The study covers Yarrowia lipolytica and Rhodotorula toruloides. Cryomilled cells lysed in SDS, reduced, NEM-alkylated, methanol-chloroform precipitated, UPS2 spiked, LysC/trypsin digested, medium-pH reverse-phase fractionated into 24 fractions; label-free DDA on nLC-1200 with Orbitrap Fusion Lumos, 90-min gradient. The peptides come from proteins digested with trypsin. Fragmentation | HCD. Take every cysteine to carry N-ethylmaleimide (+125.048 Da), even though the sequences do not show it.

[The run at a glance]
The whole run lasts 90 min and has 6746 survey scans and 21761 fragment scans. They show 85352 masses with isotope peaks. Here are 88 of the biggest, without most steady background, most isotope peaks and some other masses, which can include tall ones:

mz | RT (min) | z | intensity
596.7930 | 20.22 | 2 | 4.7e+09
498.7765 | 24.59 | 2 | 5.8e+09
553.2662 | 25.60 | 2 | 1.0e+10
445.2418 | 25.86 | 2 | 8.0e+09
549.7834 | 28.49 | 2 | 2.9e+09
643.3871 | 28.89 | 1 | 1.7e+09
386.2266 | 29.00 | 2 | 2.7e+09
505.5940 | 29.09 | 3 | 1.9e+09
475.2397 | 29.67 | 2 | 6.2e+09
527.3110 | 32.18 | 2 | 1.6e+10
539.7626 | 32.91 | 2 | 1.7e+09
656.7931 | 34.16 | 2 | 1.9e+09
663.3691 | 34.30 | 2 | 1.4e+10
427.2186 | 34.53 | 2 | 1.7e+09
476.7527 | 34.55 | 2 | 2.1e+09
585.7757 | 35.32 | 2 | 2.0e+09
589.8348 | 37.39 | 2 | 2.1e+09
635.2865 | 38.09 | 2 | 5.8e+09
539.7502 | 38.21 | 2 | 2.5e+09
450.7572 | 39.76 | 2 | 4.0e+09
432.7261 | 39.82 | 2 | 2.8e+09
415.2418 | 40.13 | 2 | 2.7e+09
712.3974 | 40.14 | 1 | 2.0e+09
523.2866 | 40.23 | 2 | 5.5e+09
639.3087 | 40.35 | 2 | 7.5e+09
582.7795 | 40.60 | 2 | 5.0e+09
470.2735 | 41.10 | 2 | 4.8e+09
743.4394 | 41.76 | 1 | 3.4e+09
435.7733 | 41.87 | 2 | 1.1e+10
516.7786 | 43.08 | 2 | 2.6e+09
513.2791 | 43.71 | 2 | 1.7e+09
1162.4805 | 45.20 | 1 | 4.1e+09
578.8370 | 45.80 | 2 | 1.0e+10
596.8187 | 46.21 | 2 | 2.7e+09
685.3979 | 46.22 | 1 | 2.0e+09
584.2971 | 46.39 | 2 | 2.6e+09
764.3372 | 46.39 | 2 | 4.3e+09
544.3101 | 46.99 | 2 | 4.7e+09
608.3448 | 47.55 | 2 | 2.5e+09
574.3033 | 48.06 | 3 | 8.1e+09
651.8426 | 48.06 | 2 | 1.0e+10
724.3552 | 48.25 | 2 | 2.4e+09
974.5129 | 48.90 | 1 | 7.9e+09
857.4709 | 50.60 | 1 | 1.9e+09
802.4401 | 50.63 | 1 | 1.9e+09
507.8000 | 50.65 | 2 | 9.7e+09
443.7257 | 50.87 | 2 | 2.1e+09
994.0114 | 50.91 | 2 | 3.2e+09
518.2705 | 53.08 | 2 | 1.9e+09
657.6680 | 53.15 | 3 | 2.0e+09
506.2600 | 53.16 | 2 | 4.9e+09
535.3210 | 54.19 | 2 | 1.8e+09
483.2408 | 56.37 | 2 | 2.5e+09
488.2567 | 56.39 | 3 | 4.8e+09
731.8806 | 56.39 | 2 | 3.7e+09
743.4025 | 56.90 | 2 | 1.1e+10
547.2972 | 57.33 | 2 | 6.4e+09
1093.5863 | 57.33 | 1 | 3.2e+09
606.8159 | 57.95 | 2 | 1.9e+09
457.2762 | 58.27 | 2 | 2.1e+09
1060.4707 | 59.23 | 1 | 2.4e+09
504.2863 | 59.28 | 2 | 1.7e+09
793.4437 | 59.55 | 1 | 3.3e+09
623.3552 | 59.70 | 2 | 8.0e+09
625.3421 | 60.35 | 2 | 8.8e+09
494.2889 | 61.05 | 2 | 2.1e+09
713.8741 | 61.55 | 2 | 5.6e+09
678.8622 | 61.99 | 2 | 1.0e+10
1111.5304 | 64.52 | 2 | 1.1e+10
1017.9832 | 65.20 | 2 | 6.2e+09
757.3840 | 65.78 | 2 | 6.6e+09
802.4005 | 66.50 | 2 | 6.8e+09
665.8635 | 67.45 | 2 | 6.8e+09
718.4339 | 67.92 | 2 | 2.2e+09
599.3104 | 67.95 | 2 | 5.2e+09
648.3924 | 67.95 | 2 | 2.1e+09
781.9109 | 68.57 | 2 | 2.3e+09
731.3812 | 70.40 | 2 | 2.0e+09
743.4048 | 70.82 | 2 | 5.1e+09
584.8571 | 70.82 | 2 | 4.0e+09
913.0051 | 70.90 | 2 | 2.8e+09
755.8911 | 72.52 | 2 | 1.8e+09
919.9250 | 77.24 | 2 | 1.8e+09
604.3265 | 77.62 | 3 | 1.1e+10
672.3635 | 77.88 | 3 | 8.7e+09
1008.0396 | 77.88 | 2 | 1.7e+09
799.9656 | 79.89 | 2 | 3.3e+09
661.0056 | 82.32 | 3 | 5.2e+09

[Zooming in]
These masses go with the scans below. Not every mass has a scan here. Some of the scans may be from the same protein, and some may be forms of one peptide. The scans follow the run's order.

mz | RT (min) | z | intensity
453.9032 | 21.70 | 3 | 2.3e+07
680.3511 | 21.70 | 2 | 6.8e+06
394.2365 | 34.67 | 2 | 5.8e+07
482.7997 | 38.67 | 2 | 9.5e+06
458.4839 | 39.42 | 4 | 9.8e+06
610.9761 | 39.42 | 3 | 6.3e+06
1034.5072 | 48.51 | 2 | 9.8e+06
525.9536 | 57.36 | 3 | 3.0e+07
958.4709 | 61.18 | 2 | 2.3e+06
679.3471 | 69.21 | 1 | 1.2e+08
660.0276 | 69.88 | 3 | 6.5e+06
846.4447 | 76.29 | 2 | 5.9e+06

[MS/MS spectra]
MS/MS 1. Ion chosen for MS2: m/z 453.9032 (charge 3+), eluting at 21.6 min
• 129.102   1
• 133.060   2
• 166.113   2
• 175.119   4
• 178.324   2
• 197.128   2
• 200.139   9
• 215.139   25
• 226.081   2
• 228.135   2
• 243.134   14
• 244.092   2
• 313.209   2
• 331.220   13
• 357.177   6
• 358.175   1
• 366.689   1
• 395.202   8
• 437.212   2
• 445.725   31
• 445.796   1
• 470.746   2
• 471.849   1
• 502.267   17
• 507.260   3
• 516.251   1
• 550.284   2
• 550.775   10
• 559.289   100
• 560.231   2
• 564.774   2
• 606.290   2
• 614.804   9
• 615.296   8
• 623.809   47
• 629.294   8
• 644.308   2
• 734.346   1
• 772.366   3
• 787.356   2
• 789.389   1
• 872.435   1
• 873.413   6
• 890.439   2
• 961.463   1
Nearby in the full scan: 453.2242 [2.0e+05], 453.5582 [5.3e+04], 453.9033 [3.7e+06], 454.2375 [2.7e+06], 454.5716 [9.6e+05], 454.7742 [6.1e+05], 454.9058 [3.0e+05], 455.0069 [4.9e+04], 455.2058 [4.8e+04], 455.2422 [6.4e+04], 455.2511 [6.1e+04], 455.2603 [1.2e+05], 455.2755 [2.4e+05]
Best candidate: LENITGAQSDRR (prob. 0.99)
Assignments: 166.11 y2(2+), 175.12 y1, 200.14 NI-CO internal, 215.14 a2, 226.08 EN-H2O internal, 228.14 NI internal, 243.13 b2, 244.09 EN internal, 313.21 y2-H2O, 331.22 y2, 357.18 b3, 358.18 y6-NH3(2+), 366.69 y6(2+), 395.20 y7(2+), 437.21 y8-NH3(2+), 445.73 y8(2+), 502.27 y9(2+), 516.25 y4-NH3, 550.28 y10-H2O(2+), 550.78 y10-NH3(2+), 559.29 y10(2+), 614.80 y11-H2O(2+), 615.30 y11-NH3(2+), 623.81 y11(2+), 644.31 y5-NH3, 772.37 y7-NH3, 789.39 y7, 872.44 y8-H2O, 873.41 y8-NH3, 890.44 y8

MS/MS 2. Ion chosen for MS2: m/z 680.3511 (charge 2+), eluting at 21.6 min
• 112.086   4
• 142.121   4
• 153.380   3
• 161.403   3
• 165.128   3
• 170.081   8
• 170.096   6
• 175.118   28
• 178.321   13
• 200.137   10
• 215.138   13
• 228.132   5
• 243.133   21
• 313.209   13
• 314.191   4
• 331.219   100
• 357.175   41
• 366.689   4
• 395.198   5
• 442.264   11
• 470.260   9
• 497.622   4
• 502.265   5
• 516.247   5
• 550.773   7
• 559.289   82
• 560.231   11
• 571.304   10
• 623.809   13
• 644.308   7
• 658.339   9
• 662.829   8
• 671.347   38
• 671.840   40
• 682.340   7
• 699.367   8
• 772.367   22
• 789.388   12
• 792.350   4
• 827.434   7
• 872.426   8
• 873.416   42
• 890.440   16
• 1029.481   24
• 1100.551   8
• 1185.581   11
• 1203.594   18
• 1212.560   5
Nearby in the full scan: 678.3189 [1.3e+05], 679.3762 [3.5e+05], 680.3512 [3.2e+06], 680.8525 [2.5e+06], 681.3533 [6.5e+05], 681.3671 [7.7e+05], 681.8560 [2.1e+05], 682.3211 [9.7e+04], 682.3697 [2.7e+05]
Same neutral mass as scan 1, at another charge and at about the same time. The peaks in common include that scan's y2, y6(2+), y7, y7(2+), y8, y9(2+), y10(2+) and y11(2+).
Best candidate: LENITGAQSDRR (prob. 0.99)
Assignments: 112.09 imm. R-NH3, 175.12 y1, 200.14 NI-CO internal, 215.14 a2, 228.13 NI internal, 243.13 b2, 313.21 y2-H2O, 314.19 y2-NH3, 331.22 y2, 357.18 b3, 366.69 y6(2+), 395.20 y7(2+), 442.26 a4, 470.26 b4, 502.27 y9(2+), 516.25 y4-NH3, 550.77 y10-NH3(2+), 559.29 y10(2+), 571.30 b5, 623.81 y11(2+), 644.31 y5-NH3, 671.35 parent-H2O(2+), 671.84 parent-NH3(2+), 682.34 b7-NH3, 699.37 b7, 772.37 y7-NH3, 789.39 y7, 872.43 y8-H2O, 873.42 y8-NH3, 890.44 y8, 1029.48 b10, 1100.55 y10-NH3, 1185.58 b11

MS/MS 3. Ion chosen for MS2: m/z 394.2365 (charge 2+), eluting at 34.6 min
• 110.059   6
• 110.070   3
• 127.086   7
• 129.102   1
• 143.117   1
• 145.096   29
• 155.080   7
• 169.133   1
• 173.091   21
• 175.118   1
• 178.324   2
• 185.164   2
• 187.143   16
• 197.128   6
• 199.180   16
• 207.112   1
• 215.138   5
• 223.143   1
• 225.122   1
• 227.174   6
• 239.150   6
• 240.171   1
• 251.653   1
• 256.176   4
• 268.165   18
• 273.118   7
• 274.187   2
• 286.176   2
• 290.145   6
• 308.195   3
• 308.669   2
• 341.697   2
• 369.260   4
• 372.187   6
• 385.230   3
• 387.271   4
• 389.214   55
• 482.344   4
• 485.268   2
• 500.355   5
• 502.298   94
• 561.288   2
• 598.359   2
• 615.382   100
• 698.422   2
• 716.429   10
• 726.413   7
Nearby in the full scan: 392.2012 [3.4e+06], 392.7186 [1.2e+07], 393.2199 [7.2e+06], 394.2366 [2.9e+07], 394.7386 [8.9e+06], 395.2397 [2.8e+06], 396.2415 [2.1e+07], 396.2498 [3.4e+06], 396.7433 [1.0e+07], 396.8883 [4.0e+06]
Best candidate: ATLIVRD (prob. 0.80)
Assignments: 145.10 a2, 155.08 b2-H2O, 173.09 b2, 187.14 TL-CO internal, 197.13 TL-H2O internal, 199.18 LI-CO internal, 215.14 TL internal, 227.17 LI internal, 251.65 y4(2+), 256.18 VR internal, 268.17 b3-H2O, 273.12 y2-NH3, 286.18 b3, 290.15 y2, 308.20 y5(2+), 369.26 IVR internal, 372.19 y3-NH3, 385.23 parent-H2O(2+), 389.21 y3, 482.34 LIVR internal, 485.27 y4-NH3, 502.30 y4, 598.36 y5-NH3, 615.38 y5, 698.42 y6-H2O, 716.43 y6

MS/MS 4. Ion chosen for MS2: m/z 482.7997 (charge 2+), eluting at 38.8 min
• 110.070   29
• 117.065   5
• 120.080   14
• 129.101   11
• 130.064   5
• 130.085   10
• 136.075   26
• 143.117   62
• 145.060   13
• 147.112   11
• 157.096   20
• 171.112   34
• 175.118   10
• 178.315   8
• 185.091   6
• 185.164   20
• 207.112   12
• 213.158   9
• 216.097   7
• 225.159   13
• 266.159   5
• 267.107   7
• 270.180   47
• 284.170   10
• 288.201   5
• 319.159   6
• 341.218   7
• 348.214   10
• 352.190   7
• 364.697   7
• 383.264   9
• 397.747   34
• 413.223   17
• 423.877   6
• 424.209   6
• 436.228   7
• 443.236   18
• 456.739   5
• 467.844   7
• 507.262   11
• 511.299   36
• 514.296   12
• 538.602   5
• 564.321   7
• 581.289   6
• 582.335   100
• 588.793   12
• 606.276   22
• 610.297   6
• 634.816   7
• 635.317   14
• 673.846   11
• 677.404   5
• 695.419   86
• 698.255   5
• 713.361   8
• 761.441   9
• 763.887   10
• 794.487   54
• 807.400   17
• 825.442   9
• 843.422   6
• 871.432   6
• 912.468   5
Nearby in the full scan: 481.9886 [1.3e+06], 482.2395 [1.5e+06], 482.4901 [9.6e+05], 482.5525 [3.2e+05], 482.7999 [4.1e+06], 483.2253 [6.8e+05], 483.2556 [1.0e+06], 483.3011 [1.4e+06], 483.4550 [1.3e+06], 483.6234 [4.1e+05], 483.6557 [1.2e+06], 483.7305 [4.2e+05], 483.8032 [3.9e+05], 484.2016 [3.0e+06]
Best candidate: GIVIAGGLHK (prob. 0.99)
Assignments: 110.07 imm. H, 129.10 y1-H2O, 130.09 y1-NH3, 143.12 a2, 147.11 y1, 171.11 b2, 185.16 IV-CO internal, 213.16 IV internal, 266.16 y2-H2O, 270.18 b3, 284.17 y2, 341.22 VIAG internal, 348.21 y7(2+), 383.26 b4, 397.75 y8(2+), 511.30 y5, 582.34 y6, 695.42 y7, 794.49 y8

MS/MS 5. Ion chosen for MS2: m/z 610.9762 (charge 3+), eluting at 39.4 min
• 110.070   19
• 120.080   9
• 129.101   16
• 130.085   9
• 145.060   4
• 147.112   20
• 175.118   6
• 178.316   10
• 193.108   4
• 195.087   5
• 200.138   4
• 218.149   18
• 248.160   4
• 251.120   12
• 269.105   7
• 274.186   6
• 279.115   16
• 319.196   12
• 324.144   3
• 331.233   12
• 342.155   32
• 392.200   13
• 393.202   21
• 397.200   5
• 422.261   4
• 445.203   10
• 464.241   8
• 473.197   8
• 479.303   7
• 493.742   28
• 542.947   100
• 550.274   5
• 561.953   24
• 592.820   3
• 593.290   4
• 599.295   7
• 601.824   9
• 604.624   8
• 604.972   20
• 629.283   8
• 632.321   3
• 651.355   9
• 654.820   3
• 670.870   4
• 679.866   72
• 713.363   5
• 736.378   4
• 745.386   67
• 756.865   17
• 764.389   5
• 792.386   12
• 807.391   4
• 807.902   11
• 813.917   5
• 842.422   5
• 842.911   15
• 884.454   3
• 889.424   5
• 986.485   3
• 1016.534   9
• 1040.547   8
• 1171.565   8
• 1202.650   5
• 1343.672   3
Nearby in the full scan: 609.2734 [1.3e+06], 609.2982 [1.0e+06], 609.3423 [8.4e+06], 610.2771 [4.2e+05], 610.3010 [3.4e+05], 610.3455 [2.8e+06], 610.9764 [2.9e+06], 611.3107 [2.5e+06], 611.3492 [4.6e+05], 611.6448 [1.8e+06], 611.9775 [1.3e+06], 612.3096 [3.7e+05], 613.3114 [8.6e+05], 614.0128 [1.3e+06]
Best candidate: FGHMGVSVVERPTDATK (prob. 0.99)
Assignments: 110.07 imm. H, 120.08 imm. F, 129.10 y1-H2O, 130.09 y1-NH3, 147.11 y1, 195.09 GH internal, 248.16 y2, 269.11 HM internal, 319.20 y3, 324.14 b3-H2O, 342.16 b3, 445.20 a4, 473.20 b4, 542.95 y15(3+), 561.95 y16(3+), 592.82 y11-H2O(2+), 601.82 y11(2+), 604.97 parent-H2O(3+), 629.28 b6, 632.32 y6, 651.36 y12(2+), 670.87 y13-H2O(2+), 679.87 y13(2+), 736.38 y14-H2O(2+), 745.39 y14(2+), 756.87 b14(2+), 792.39 b15(2+), 813.92 y15(2+), 842.42 y16(2+), 842.91 b16(2+), 1016.53 y9, 1202.65 y11

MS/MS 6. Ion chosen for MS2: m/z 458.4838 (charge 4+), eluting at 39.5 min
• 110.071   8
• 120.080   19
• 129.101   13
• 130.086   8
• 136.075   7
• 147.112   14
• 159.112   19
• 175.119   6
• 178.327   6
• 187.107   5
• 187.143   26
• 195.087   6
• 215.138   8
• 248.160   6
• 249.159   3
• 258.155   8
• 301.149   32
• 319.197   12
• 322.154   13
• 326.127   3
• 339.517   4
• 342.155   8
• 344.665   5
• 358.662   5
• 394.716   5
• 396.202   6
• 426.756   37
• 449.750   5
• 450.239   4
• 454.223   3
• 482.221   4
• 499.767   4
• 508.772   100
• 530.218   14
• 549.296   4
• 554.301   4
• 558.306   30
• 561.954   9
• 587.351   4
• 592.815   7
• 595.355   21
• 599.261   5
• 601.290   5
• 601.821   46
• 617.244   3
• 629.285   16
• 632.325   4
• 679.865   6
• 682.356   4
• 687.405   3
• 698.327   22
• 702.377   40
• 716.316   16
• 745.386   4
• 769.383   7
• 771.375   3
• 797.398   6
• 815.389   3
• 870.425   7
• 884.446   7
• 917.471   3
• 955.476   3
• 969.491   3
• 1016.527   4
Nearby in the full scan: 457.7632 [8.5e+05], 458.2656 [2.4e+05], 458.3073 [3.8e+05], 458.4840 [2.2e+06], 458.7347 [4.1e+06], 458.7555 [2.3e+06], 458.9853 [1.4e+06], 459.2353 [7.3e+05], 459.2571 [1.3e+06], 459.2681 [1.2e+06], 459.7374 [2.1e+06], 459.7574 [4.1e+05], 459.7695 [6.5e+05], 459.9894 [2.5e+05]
Same neutral mass as scan 5, at another charge and at about the same time. The peaks in common include scan 5's y2, y3, y6, y9, y11(2+), y13(2+), y14(2+) and y16(3+).
Best candidate: FGHMGVSVVERPTDATK (prob. 0.99)
Assignments: 110.07 imm. H, 120.08 imm. F, 129.10 y1-H2O, 130.09 y1-NH3, 147.11 y1, 159.11 VS-CO internal, 187.11 VS internal, 195.09 GH internal, 248.16 y2, 319.20 y3, 326.13 GHM internal, 339.52 y9(3+), 342.16 b3, 358.66 b7(2+), 394.72 y7(2+), 454.22 parent-NH3(4+), 499.77 y9-H2O(2+), 508.77 y9(2+), 530.22 b5, 549.30 y10-H2O(2+), 558.31 y10(2+), 561.95 y16(3+), 592.82 y11-H2O(2+), 601.29 a6, 601.82 y11(2+), 629.29 b6, 632.33 y6, 679.87 y13(2+), 716.32 b7, 745.39 y14(2+), 815.39 b8, 917.47 y8, 1016.53 y9

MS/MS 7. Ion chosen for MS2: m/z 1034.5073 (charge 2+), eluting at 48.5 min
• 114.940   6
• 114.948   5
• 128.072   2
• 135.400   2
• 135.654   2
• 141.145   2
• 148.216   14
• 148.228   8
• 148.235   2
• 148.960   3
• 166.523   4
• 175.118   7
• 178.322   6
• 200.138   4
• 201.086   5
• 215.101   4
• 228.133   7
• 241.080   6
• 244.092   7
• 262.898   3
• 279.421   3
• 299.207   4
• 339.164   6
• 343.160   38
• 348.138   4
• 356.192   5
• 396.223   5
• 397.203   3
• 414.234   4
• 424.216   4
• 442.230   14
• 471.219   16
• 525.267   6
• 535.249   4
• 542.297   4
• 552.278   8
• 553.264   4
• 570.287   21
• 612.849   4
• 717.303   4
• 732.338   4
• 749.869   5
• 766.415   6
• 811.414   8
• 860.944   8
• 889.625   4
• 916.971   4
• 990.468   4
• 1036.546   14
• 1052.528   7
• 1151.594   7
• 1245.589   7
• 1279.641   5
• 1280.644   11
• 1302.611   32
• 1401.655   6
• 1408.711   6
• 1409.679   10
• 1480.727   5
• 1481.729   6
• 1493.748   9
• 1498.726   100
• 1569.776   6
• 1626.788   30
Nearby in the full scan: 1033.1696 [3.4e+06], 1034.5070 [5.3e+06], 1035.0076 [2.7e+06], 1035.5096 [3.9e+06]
Best candidate: VDQVGAPVGGRPTMQQVEEA (prob. 0.99)
Assignments: 200.14 QV-CO internal, 201.09 y2-H2O, 215.10 b2, 228.13 QV internal, 244.09 DQ internal, 343.16 b3, 348.14 y3, 356.19 QQV internal, 414.23 a4, 424.22 b4-H2O, 442.23 b4, 552.28 b6-H2O, 553.26 b6-NH3, 570.29 b6, 749.87 y14(2+), 766.42 b8, 811.41 b16(2+), 860.94 b17(2+), 1036.55 b11, 1245.59 y11, 1302.61 y12, 1480.73 y14-H2O, 1481.73 y14-H2O+i, 1493.75 b15, 1498.73 y14, 1569.78 y15, 1626.79 y16

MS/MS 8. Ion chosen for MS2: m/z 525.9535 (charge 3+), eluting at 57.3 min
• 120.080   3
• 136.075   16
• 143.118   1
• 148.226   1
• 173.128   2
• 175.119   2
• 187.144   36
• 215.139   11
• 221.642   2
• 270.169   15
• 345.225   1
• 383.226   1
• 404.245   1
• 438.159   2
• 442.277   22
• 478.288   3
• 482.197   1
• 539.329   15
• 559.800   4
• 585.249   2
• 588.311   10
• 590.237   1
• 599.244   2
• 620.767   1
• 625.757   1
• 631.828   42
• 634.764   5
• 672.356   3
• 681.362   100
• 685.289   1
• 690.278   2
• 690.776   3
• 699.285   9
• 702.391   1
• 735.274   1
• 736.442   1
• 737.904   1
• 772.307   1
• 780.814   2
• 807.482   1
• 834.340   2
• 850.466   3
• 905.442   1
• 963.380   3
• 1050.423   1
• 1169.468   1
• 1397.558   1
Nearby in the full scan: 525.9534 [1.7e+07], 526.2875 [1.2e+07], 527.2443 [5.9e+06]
Best candidate: TIVSGPVSLEDRFR (prob. 0.99)
Assignments: 120.08 imm. F, 175.12 y1, 187.14 a2, 215.14 b2, 383.23 b4-H2O, 478.29 y3, 559.80 y9(2+), 588.31 y10(2+), 631.83 y11(2+), 672.36 y12-H2O(2+), 681.36 y12(2+), 737.90 y13(2+), 905.44 y7-NH3

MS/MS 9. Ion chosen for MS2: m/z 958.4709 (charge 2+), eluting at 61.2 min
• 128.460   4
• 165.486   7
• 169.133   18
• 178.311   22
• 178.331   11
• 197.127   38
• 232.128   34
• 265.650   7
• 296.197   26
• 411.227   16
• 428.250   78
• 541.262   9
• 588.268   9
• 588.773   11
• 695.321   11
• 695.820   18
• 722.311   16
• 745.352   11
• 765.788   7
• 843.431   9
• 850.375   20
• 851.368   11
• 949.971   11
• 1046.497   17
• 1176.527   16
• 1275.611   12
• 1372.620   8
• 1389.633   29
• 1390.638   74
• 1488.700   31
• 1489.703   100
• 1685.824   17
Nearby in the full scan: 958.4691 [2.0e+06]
Best candidate: GTYREDQPVEVDVPVVN (prob. 0.90)
Assignments: 232.13 y2, 296.20 VPV internal, 411.23 y4-NH3, 428.25 y4, 588.27 b10(2+), 588.77 b10(2+)+i, 695.32 b12(2+), 695.82 b12(2+)+i, 722.31 b6, 850.38 b7, 949.97 parent-NH3(2+), 1046.50 b9, 1372.62 b12-NH3, 1389.63 b12, 1488.70 b13

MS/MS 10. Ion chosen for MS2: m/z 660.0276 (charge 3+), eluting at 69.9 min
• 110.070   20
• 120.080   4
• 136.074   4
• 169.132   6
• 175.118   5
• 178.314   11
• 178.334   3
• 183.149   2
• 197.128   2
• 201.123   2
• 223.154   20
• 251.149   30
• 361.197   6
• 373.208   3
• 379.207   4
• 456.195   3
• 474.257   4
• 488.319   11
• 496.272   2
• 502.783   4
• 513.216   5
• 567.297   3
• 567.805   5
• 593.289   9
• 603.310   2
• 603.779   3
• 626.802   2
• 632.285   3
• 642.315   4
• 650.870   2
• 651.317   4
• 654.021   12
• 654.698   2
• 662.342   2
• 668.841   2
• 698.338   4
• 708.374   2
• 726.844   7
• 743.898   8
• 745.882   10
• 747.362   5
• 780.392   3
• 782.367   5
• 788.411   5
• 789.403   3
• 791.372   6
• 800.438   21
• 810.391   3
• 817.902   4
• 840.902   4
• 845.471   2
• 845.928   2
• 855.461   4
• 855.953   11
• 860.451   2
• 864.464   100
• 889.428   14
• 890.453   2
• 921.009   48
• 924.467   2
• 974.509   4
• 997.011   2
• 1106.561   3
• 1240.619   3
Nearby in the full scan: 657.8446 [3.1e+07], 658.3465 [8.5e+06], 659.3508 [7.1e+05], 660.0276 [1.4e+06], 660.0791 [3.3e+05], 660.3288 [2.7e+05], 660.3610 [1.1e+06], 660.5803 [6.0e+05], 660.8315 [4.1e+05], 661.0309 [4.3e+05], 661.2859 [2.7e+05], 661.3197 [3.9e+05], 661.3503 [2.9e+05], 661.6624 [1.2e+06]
Best candidate: HLQLAIRGDEELDSLIR (prob. 0.99)
Assignments: 110.07 imm. H, 175.12 y1, 201.12 SL internal, 223.15 a2, 251.15 b2, 361.20 b3-H2O, 379.21 b3, 488.32 y4, 502.78 b9(2+), 567.30 b10(2+), 654.02 parent-H2O(3+), 708.37 y12(2+), 743.90 y13(2+), 745.88 b13(2+), 780.39 b14-H2O(2+), 789.40 b14(2+), 800.44 y14(2+), 845.47 y7, 845.93 b15(2+), 855.46 y15-H2O(2+), 855.95 y15-NH3(2+), 864.46 y15(2+), 921.01 y16(2+), 974.51 y8

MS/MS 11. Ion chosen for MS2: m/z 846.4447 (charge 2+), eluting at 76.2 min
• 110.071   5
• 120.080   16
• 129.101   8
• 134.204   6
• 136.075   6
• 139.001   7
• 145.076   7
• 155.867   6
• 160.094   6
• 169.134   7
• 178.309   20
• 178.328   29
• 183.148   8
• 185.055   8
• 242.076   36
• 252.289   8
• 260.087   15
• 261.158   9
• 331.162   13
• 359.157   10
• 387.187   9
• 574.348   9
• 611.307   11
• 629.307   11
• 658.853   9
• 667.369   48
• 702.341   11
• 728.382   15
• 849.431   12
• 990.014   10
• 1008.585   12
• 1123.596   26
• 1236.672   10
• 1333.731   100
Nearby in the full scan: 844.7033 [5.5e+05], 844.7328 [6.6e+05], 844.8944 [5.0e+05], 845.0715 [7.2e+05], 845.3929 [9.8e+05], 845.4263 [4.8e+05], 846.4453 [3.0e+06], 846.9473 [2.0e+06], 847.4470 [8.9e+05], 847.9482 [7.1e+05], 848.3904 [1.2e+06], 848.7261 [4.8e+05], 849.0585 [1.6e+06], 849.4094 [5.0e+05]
Best candidate: DSGVPLDGYTINTLVK (prob. 0.90)
Assignments: 129.10 y1-H2O, 136.08 imm. Y, 185.06 b2-H2O, 242.08 b3-H2O, 260.09 b3, 331.16 a4, 359.16 b4, 574.35 y5, 658.85 y12-NH3(2+), 667.37 y12(2+), 1008.59 y9, 1123.60 y10, 1236.67 y11, 1333.73 y12

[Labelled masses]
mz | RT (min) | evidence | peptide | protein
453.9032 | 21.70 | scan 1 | LENITGAQSDRR | BY PROTMAP: gi|472582692|gb|EMS20370.1| pentatricopeptide repeat protein [Rhodosporidium toruloides NP11] gi|647398986|emb|CDR43350.1| RHTO0S08e00386g1_1 [Rhodosporidium toruloides] (A0A0K3CD92)
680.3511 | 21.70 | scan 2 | LENITGAQSDRR | BY PROTMAP: gi|472582692|gb|EMS20370.1| pentatricopeptide repeat protein [Rhodosporidium toruloides NP11] gi|647398986|emb|CDR43350.1| RHTO0S08e00386g1_1 [Rhodosporidium toruloides] (A0A0K3CD92)
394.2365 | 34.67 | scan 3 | ATLIVRD (uncertain) | -
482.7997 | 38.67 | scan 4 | GIVIAGGLHK | alanine--glyoxylate transaminase (A0A511KES7)
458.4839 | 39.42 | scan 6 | FGHMGVSVVERPTDATK | a variant or close relative of alanine--glyoxylate transaminase (A0A511KES7)
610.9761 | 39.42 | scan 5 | FGHMGVSVVERPTDATK | a variant or close relative of alanine--glyoxylate transaminase (A0A511KES7)
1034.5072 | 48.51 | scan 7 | VDQVGAPVGGRPTMQQVEEA | alanine--glyoxylate transaminase (A0A511KES7)
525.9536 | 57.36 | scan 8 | TIVSGPVSLEDRFR | a variant or close relative of alanine--glyoxylate transaminase (A0A511KES7)
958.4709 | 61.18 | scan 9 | GTYREDQPVEVDVPVVN | BY PROTMAP: gi|472582692|gb|EMS20370.1| pentatricopeptide repeat protein [Rhodosporidium toruloides NP11] gi|647398986|emb|CDR43350.1| RHTO0S08e00386g1_1 [Rhodosporidium toruloides] (A0A0K3CD92)
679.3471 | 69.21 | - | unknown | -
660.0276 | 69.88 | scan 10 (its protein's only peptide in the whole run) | HLQLAIRGDEELDSLIR | Histone H2A (A0A061B3Q8) (rests on one peptide)
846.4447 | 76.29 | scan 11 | DSGVPLDGYTINTLVK | BY PROTMAP: gi|472582692|gb|EMS20370.1| pentatricopeptide repeat protein [Rhodosporidium toruloides NP11] gi|647398986|emb|CDR43350.1| RHTO0S08e00386g1_1 [Rhodosporidium toruloides] (A0A0K3CD92)

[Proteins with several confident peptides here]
- Scans 1, 2, 9 and 11: 3 peptides of BY PROTMAP: gi|472582692|gb|EMS20370.1| pentatricopeptide repeat protein [Rhodosporidium toruloides NP11] gi|647398986|emb|CDR43350.1| RHTO0S08e00386g1_1 [Rhodosporidium toruloides] (FGENESH: predicted gene_5.269, A0A0K3CD92). These scans cover residues 280-296, 320-335 and 354-365 of its 785 residues.
- Scans 4, 5, 6, 7 and 8: 4 peptides of alanine--glyoxylate transaminase (Rt10032_c06g2900, A0A511KES7) or of its close relatives.